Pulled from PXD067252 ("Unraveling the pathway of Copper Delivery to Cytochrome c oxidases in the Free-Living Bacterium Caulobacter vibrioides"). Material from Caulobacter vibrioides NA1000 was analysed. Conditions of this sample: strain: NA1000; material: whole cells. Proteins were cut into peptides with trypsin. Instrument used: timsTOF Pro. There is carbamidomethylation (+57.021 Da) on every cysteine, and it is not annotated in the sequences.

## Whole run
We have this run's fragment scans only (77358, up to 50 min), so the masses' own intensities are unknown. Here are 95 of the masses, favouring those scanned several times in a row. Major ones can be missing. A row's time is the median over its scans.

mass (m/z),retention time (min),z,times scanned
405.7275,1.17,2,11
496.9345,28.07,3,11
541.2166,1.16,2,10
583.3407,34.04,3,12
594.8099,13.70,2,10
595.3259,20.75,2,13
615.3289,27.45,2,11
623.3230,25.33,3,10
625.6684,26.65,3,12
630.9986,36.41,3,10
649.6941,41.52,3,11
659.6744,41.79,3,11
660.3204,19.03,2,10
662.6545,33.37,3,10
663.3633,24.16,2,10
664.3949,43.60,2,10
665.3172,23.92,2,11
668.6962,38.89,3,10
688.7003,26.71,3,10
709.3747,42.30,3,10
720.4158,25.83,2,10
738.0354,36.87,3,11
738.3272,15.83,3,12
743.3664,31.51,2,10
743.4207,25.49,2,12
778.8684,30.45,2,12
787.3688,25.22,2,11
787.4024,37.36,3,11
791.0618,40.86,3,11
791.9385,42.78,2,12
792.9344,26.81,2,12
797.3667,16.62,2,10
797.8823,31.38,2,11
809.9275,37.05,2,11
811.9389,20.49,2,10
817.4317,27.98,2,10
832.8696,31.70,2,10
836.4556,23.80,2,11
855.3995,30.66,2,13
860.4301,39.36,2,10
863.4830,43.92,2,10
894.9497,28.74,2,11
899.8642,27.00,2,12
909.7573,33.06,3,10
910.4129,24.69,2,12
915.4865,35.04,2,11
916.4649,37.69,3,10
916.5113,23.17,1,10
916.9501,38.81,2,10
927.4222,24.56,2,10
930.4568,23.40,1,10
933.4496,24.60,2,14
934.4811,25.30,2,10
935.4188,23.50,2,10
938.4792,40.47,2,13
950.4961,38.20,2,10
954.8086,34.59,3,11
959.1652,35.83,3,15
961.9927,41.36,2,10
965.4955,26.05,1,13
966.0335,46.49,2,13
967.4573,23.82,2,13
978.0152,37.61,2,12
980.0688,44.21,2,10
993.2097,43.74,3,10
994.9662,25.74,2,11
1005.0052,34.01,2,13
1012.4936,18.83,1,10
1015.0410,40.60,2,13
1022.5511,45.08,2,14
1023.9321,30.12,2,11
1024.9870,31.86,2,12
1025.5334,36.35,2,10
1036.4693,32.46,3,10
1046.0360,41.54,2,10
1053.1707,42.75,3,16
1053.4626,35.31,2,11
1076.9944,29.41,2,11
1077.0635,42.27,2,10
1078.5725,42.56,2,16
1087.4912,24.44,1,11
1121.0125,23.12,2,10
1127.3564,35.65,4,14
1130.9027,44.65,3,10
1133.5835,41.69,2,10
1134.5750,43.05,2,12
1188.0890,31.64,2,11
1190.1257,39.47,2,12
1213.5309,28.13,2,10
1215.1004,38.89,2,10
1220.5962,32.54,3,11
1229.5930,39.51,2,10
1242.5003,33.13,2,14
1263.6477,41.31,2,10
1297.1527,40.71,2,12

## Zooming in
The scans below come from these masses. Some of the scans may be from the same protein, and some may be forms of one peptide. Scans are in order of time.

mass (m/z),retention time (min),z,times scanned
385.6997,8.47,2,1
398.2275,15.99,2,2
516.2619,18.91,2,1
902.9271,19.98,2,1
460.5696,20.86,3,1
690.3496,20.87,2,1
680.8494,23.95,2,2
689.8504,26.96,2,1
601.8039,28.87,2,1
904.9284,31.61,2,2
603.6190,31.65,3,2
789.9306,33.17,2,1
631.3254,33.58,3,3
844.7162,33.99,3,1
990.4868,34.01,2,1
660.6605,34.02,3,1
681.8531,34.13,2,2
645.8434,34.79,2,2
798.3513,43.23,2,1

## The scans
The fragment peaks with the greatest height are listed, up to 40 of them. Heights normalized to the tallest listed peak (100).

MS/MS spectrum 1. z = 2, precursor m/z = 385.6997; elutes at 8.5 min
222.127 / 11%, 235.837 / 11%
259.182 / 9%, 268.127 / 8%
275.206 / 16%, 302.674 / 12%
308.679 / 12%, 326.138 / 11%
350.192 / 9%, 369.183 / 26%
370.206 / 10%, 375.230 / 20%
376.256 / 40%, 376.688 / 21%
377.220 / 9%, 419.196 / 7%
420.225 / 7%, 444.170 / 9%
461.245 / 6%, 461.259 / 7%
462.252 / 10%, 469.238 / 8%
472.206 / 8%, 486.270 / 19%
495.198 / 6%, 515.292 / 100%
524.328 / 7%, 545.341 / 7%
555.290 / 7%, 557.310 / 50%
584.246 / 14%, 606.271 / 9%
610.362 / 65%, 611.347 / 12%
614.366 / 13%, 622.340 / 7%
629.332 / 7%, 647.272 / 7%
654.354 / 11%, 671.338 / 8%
Marked peaks: none
Shortlist: none found

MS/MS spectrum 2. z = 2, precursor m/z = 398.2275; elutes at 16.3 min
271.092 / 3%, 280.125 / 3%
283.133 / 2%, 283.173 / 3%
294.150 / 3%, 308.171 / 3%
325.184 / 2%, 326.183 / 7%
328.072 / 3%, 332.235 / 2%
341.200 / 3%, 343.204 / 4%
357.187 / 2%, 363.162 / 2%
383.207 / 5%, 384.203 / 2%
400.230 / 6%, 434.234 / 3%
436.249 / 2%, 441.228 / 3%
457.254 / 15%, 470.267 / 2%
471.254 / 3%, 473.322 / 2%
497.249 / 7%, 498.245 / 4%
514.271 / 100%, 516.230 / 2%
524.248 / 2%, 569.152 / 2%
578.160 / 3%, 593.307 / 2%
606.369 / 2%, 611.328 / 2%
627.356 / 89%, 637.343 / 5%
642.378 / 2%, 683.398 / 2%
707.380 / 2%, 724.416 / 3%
Marked peaks: 325.184 [int. PLGG], 326.183 [y3-17], 343.204 [y3], 383.207 [y4-17], 400.230 [y4], 457.254 [y5], 497.249 [y6-17], 514.271 [y6], 627.356 [y7], 707.380 [y8-17], 724.416 [y8]
Shortlist:
* APLGGGPAR | near certain, 99%

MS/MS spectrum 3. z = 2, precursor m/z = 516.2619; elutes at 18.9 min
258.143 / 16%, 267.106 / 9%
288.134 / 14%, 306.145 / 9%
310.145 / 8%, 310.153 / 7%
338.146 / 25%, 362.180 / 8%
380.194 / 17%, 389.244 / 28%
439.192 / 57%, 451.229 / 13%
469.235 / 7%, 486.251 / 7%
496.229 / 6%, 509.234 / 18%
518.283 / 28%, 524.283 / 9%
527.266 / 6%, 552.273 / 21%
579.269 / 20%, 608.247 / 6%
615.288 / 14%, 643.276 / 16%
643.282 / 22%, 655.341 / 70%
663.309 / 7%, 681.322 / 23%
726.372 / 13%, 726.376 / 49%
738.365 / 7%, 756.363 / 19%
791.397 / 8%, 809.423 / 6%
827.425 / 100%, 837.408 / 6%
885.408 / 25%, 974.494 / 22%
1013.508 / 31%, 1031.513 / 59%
Marked peaks: 258.143 [y2-18], 267.106 [int. HE], 288.134 [b3-18], 306.145 [b3], 310.153 [int. TAH], 338.146 [int. AHE], 362.180 [int. HEI-18], 380.194 [int. HEI], 389.244 [y3], 439.192 [int. TAHE], 451.229 [int. AHEI], 496.229 [b5-18], 509.234 [int. HEIE], 518.283 [y4], 615.288 [a6], 643.282 [b6], 655.341 [y5], 726.376 [y6], 756.363 [b7], 827.425 [y7], 885.408 [b8], 974.494 [y8], 1031.513 [p]
Shortlist:
* GFTAHEIEK | near certain, 99%

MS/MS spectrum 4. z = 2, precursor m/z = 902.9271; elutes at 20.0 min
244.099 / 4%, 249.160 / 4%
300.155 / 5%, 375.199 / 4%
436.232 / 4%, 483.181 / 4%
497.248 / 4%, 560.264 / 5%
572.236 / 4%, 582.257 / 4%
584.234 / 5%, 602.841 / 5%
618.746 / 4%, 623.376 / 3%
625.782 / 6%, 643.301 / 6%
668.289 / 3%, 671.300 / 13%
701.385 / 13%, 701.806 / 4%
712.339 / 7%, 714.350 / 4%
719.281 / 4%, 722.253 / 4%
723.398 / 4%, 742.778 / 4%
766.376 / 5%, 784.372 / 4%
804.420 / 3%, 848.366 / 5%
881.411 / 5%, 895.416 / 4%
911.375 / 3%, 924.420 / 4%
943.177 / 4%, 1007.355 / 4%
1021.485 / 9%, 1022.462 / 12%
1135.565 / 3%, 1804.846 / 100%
Marked peaks: 300.155 [b3], 375.199 [y3], 582.257 [b6-18], 643.301 [a7], 671.300 [b7], 712.339 [y6], 766.376 [b8-18], 924.420 [y8], 1804.846 [p]
Shortlist:
* VAEQDGALPPDHAEAER | very likely, 90%

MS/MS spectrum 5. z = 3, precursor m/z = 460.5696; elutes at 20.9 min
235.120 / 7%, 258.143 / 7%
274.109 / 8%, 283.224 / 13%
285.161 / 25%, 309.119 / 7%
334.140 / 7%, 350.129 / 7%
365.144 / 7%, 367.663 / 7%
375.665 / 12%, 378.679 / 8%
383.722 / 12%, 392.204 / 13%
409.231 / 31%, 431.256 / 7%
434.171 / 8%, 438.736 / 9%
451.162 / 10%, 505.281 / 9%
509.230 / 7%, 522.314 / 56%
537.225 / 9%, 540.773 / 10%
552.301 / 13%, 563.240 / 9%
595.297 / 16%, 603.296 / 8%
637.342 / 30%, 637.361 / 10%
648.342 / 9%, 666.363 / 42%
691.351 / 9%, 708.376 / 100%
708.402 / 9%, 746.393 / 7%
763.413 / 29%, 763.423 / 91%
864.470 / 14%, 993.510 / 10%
Marked peaks: 258.143 [int. GLS], 285.161 [y5^2], 540.773 [y10^2], 603.296 [b12^2], 666.363 [y6], 746.393 [y7-17], 763.423 [y7], 864.470 [y8], 993.510 [y9]
Shortlist:
* LGESETPPHGLSR | near certain, 99%

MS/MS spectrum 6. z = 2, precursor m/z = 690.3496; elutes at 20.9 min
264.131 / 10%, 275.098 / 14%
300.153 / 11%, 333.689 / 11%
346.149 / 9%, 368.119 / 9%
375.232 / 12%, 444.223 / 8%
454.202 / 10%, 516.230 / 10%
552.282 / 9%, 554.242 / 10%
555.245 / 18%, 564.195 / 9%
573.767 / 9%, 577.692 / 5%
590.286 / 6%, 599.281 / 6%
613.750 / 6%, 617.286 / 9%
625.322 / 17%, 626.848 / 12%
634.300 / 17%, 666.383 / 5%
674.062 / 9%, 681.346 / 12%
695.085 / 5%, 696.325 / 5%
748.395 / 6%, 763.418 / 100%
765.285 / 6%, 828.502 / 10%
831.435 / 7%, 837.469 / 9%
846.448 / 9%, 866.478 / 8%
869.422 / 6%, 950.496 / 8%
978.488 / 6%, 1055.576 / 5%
Marked peaks: 300.153 [b3], 333.689 [y6^2], 375.232 [y3], 516.230 [b5], 552.282 [y5-17], 617.286 [b6], 681.346 [p-18^2], 696.325 [b7-18], 763.418 [y7], 846.448 [y8-18]
Shortlist:
* LGESETPPHGLSR | very likely, 90%

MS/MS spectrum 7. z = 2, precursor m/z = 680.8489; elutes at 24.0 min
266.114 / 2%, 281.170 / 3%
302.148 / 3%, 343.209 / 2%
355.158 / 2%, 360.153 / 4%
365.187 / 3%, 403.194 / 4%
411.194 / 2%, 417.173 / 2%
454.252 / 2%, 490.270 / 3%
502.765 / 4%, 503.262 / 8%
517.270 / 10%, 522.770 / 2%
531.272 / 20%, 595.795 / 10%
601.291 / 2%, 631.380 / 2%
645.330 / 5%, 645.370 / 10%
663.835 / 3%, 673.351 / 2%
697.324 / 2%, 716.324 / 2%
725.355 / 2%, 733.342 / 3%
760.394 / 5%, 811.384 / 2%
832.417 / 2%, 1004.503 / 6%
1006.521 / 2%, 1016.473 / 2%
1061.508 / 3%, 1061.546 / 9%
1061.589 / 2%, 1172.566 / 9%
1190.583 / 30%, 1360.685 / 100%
Marked peaks: 360.153 [int. PFD], 502.765 [y9^2], 517.270 [y5], 531.272 [y10^2], 595.795 [y11^2], 601.291 [b6], 645.330 [y12^2], 645.370 [y6], 716.324 [b7], 760.394 [y7], 1004.503 [y9], 1016.473 [b10], 1061.546 [y10], 1172.566 [y11-18], 1190.583 [y11], 1360.685 [p]
Shortlist:
* AVEGPFDKGDAVR | near certain, 99%

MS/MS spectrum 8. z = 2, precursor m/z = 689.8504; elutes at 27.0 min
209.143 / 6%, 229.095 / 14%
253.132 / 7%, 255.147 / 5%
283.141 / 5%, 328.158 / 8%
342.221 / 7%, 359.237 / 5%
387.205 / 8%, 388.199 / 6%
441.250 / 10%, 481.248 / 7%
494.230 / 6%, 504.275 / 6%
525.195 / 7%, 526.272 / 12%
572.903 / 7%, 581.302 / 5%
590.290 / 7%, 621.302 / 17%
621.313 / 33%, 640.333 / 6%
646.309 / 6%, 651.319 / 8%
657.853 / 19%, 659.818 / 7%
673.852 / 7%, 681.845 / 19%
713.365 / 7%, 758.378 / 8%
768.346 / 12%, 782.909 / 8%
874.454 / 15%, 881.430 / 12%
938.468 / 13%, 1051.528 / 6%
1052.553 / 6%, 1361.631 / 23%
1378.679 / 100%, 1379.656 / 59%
Marked peaks: 229.095 [b3], 328.158 [b4], 387.205 [y3], 441.250 [b5], 481.248 [b6-17], 526.272 [y9^2], 621.313 [y5], 657.853 [p-64^2], 758.378 [b8], 768.346 [y6], 874.454 [y8-64], 881.430 [y7], 938.468 [y8], 1051.528 [y9]
Shortlist:
* GGNVLGLM(ox)PHPDR | near certain, 99%

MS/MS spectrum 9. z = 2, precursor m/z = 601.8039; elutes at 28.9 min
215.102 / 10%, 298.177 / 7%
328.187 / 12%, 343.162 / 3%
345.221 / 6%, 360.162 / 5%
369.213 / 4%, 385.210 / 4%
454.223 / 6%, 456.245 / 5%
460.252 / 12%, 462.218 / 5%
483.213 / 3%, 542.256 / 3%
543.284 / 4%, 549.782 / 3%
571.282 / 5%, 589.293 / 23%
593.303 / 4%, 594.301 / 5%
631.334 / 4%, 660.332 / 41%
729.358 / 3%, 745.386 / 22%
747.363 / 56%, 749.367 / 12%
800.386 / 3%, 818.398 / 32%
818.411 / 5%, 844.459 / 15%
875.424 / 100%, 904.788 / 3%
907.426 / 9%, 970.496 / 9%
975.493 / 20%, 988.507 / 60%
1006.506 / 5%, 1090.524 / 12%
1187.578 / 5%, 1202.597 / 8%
Marked peaks: 215.102 [b2], 328.187 [b3], 345.221 [y3], 385.210 [b4], 456.245 [b5], 460.252 [y4], 571.282 [y5-18], 589.293 [y5], 660.332 [y6], 729.358 [y7-18], 747.363 [y7], 800.386 [y8-18], 818.398 [y8], 875.424 [y9], 970.496 [y10-18], 988.507 [y10], 1202.597 [p]
Shortlist:
* DVLGASAEDVAR | near certain, 99%
Probably mixed in: IDMVNDQLAGK/2 at m/z 602.31, with 360.162 [b3], 745.386 [y7], 975.493 [y9], 1090.524 [y10]

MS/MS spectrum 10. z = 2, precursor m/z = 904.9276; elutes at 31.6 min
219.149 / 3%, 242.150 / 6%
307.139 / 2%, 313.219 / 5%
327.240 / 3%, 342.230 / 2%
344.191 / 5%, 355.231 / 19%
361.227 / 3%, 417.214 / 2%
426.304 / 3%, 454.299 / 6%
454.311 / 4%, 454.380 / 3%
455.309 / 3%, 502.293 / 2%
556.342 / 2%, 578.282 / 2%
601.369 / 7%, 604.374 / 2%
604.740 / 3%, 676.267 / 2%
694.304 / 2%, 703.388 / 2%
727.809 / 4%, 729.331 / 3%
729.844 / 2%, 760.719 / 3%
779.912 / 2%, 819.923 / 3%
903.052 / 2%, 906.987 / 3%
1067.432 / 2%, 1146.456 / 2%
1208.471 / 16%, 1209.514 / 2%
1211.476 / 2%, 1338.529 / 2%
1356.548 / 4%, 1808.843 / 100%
Marked peaks: 242.150 [b3], 307.139 [y2], 327.240 [a4], 355.231 [b4], 426.304 [a5], 454.299 [b5], 601.369 [b6], 604.740 [y10^2], 676.267 [y5-17], 727.809 [y12^2], 1208.471 [y10], 1338.529 [y11-17], 1808.843 [p]
Shortlist:
* AAVIVFPGSNCDRDCK | very likely, 90%

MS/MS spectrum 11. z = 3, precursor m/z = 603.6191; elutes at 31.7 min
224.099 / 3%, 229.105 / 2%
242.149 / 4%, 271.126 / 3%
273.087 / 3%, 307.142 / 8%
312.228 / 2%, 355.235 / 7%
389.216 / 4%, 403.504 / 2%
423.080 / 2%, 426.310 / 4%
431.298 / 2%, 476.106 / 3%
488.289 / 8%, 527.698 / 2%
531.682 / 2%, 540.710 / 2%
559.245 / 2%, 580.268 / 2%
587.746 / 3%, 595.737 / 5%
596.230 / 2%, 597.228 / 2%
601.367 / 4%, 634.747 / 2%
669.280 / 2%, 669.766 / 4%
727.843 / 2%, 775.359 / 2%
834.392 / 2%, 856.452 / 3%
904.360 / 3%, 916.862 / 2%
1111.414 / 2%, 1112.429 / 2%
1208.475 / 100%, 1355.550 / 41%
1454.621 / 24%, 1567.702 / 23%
The same neutral mass as scan 10, in a different charge state and at about the same time. Shared peaks include scan 10's b3, b4, b6, y2 and y10.
Marked peaks: 242.149 [b3], 307.142 [y2], 312.228 [int. VIV], 355.235 [b4], 527.698 [y8^2], 595.737 [y10-18^2], 596.230 [y10-17^2], 601.367 [b6], 669.280 [y11-18^2], 669.766 [y11-17^2], 775.359 [y13-18^2], 1111.414 [y9], 1208.475 [y10], 1355.550 [y11], 1454.621 [y12], 1567.702 [y13]
Shortlist:
* AAVIVFPGSNCDRDCK | very likely, 90%

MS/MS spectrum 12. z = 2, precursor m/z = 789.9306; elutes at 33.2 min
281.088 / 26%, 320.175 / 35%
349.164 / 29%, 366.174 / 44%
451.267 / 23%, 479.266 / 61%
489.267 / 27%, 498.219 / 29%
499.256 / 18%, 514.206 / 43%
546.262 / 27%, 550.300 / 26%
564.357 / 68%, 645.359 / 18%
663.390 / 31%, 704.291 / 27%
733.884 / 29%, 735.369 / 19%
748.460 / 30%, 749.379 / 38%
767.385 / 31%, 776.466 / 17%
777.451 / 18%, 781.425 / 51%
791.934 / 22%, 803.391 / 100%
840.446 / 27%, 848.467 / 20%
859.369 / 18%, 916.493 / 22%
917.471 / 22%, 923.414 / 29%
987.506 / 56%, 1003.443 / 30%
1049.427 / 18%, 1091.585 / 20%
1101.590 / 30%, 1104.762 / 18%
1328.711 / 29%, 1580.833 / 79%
Marked peaks: 366.174 [b3], 451.267 [a4], 479.266 [b4], 489.267 [y5], 645.359 [b6-18], 663.390 [b6], 776.466 [b7], 781.425 [p-17^2], 803.391 [y8], 987.506 [y10], 1328.711 [y13]
Shortlist:
* IHDLIALANEPSSAK | near certain, 99%

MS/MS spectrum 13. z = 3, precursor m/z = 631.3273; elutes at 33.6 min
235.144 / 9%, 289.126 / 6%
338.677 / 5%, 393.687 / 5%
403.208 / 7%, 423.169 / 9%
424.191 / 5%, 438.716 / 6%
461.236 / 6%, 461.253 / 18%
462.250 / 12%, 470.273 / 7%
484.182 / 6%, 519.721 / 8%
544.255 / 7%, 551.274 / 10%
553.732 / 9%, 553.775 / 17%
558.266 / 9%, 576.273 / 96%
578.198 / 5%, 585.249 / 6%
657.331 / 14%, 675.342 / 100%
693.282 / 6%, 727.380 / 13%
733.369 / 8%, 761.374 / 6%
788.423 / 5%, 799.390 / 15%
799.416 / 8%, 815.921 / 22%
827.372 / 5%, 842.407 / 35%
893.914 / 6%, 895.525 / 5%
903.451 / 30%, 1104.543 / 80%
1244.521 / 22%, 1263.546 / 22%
Marked peaks: 235.144 [a2], 423.169 [b3], 438.716 [b7^2], 461.253 [y4], 544.255 [b9-17^2], 558.266 [y5-18], 576.273 [y5], 657.331 [y6-18], 675.342 [y6], 788.423 [y7], 903.451 [y8], 1104.543 [b9]
Shortlist:
* YVCKPVELDIVN(deam)GQTR | near certain, 98%

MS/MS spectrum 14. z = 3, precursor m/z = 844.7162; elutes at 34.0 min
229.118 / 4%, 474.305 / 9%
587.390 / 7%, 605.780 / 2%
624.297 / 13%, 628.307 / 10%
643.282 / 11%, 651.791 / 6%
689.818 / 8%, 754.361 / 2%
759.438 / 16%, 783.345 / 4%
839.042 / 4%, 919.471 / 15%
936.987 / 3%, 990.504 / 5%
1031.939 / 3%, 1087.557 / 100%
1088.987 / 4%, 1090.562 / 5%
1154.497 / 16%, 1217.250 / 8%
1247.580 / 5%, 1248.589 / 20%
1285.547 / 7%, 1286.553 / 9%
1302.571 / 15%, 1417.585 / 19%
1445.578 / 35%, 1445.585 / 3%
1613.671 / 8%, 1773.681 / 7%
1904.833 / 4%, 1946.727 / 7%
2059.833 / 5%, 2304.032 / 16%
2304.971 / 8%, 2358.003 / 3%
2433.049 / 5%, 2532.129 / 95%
Marked peaks: 229.118 [b2], 474.305 [y4], 587.390 [y5], 624.297 [y11^2], 628.307 [b6], 643.282 [b13^2], 689.818 [y12^2], 759.438 [y7], 839.042 [p-17^3], 919.471 [y8], 990.504 [y9], 1087.557 [y10], 1154.497 [b12], 1247.580 [y11], 1285.547 [b13], 1286.553 [b13+i], 1417.585 [a14], 1445.578 [b14], 1613.671 [b16], 1773.681 [b17], 1904.833 [y18], 2304.032 [y22], 2358.003 [b23], 2433.049 [y23], 2532.129 [p]
Shortlist:
* VEGADRPGADGEMCPACGDLSLVR | near certain, 99%

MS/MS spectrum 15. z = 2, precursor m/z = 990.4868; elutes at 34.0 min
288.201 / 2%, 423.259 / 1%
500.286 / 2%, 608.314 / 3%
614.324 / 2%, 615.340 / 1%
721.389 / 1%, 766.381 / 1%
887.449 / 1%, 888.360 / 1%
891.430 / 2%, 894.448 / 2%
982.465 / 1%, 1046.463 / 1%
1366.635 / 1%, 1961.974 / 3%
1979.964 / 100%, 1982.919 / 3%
Marked peaks: 288.201 [y2], 500.286 [y4], 608.314 [b7], 614.324 [y5], 721.389 [b8], 1366.635 [b14], 1979.964 [p]
Shortlist:
* HALGAGTLGDCEALNPDLR | very likely, 90%

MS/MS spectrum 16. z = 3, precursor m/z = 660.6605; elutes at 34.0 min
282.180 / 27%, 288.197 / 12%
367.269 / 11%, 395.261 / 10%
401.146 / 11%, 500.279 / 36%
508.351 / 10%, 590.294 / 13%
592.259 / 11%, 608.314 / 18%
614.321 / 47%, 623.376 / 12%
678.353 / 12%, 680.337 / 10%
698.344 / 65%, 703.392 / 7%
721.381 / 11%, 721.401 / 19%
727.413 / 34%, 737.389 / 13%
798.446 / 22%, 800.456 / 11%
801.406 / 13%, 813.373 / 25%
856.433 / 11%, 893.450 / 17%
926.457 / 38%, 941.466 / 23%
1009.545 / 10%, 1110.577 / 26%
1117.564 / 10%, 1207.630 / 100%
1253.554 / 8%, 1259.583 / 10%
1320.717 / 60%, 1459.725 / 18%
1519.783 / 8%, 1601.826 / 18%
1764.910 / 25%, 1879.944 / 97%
The same neutral mass as scan 15, in a different charge state and at about the same time. The peaks in common include scan 15's b7, b8, y2, y4 and y5.
Marked peaks: 288.197 [y2], 500.279 [y4], 590.294 [b7-18], 608.314 [b7], 614.321 [y5], 703.392 [b8-18], 721.401 [b8], 727.413 [y6], 798.446 [y7], 893.450 [b10], 1253.554 [b13], 1259.583 [y11]
Shortlist:
* HALGAGTLGDCEALNPDLR | very likely, 90%

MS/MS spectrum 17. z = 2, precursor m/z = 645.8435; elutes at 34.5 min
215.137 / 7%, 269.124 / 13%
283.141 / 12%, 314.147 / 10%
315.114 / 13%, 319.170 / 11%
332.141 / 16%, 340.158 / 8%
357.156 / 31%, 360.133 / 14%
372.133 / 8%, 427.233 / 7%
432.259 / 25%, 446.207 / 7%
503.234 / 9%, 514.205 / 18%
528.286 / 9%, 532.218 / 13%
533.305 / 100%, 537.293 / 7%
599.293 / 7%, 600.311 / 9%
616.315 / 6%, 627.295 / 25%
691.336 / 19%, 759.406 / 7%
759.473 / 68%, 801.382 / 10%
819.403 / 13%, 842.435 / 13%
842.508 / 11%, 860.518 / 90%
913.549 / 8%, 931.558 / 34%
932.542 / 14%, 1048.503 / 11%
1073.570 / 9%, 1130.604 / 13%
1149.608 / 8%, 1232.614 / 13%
Marked peaks: 319.170 [y3], 332.141 [a4], 360.133 [b4], 432.259 [y4], 446.207 [int. CATL], 514.205 [b6-18], 532.218 [b6], 533.305 [y5], 537.293 [y10-18^2], 627.295 [b7-18], 759.473 [y7], 842.508 [y8-18], 860.518 [y8], 913.549 [y9-18], 931.558 [y9], 1073.570 [y10-18], 1130.604 [y11-18]
Shortlist:
* AAGCATLITLGSR | near certain, 99%

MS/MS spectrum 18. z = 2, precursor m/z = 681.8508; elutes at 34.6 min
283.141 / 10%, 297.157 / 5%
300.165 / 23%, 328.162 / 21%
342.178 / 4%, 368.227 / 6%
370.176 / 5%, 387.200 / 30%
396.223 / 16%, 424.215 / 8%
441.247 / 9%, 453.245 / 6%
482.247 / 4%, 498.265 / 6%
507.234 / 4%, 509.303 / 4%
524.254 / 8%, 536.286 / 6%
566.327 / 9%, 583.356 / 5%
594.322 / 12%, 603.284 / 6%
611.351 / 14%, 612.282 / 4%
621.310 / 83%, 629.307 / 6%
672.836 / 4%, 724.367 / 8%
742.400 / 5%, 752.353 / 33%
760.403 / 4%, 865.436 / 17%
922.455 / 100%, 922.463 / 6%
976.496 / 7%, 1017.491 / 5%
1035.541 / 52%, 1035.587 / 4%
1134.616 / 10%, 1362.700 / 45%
Relative to scan 8, the neutral mass is about 16.00 Da lighter. The peaks in common include scan 8's b4, b5, y3 and y5. Shifted by that mass: scan 8's y6 to 752.353, y7 to 865.436, y8 to 922.455, y9 to 1035.541.
Marked peaks: 300.165 [a4], 328.162 [b4], 370.176 [y3-17], 387.200 [y3], 424.215 [b5-17], 441.247 [b5], 498.265 [b6], 507.234 [y4-17], 524.254 [y4], 583.356 [a7], 594.322 [b7-17], 611.351 [b7], 621.310 [y5], 672.836 [p-18^2], 742.400 [b8], 752.353 [y6], 865.436 [y7], 922.455 [y8], 976.496 [b10], 1035.541 [y9], 1134.616 [y10], 1362.700 [p]
Shortlist:
* GGNVLGLMPHPDR | near certain, 99%

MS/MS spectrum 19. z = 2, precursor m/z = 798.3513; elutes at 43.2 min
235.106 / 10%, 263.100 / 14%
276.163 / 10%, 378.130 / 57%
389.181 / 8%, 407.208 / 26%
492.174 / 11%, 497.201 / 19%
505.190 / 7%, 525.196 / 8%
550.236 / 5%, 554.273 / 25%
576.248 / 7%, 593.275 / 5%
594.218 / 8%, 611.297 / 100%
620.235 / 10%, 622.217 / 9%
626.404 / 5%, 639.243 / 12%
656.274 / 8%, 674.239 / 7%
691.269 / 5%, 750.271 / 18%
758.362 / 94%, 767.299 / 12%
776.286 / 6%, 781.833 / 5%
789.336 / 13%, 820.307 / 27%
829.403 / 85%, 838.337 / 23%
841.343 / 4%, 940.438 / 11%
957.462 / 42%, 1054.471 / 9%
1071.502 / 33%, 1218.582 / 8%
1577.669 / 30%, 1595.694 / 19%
Marked peaks: 235.106 [a2], 263.100 [b2], 276.163 [y2], 378.130 [b3], 407.208 [y3], 492.174 [int. DDFN], 497.201 [a4], 525.196 [b4], 554.273 [y4], 593.275 [y5-18], 611.297 [y5], 622.217 [b5-17], 639.243 [b5], 750.271 [b6-17], 758.362 [y6], 767.299 [b6], 789.336 [p-18^2], 829.403 [y7], 838.337 [b7], 940.438 [y8-17], 957.462 [y8], 1054.471 [y9-17], 1071.502 [y9], 1218.582 [y10], 1595.694 [p]
Shortlist:
* FDDFNQAFGFMTR | near certain, 99%

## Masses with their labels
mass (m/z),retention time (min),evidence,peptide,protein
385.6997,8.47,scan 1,unknown,-
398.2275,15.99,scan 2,APLGGGPAR,Vitamin B12-dependent ribonucleotide reductase (A0A0H3C970)
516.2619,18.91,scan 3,GFTAHEIEK,Vitamin B12-dependent ribonucleotide reductase (A0A0H3C970)
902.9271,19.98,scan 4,VAEQDGALPPDHAEAER,DUF2336 domain-containing protein (A0A0H3CBC6)
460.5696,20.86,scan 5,LGESETPPHGLSR,DUF2336 domain-containing protein (A0A0H3CBC6)
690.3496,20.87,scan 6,LGESETPPHGLSR,DUF2336 domain-containing protein (A0A0H3CBC6)
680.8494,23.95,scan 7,AVEGPFDKGDAVR,proB
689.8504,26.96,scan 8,GGNVLGLM(ox)PHPDR,purQ
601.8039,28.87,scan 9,DVLGASAEDVAR,Vitamin B12-dependent ribonucleotide reductase (A0A0H3C970)
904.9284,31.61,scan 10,AAVIVFPGSNCDRDCK,purQ
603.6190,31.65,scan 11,AAVIVFPGSNCDRDCK,purQ
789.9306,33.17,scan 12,IHDLIALANEPSSAK,DUF2336 domain-containing protein (A0A0H3CBC6)
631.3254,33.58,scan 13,YVCKPVELDIVN(deam)GQTR,purQ
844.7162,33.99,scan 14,VEGADRPGADGEMCPACGDLSLVR,Vitamin B12-dependent ribonucleotide reductase (A0A0H3C970)
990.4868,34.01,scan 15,HALGAGTLGDCEALNPDLR,Vitamin B12-dependent ribonucleotide reductase (A0A0H3C970)
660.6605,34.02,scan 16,HALGAGTLGDCEALNPDLR,Vitamin B12-dependent ribonucleotide reductase (A0A0H3C970)
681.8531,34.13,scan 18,GGNVLGLMPHPDR,purQ
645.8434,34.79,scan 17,AAGCATLITLGSR,proB
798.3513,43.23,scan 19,FDDFNQAFGFMTR,CCNA_00245

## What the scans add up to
- Scans 2, 3, 9, 14, 15 and 16: 5 peptides of Vitamin B12-dependent ribonucleotide reductase (CCNA_01966, A0A0H3C970). These scans cover residues 53-61, 490-498, 525-536, 558-576 and 861-884 of its 907 residues.
- Scans 4, 5, 6 and 12: 3 peptides of DUF2336 domain-containing protein (CCNA_02720, A0A0H3CBC6). These scans cover residues 5-19, 68-80 and 225-241 of its 362 residues.
- Scans 7 and 17: 2 peptides of Glutamate 5-kinase (proB, B8GYI6). These scans cover residues 237-249 and 312-324 of its 377 residues.
- Scans 8, 10, 11, 13 and 18: 3 peptides of Phosphoribosylformylglycinamidine synthase subunit PurQ (purQ, Q9A5F3). These scans cover residues 3-18, 111-126 and 186-198 of its 220 residues.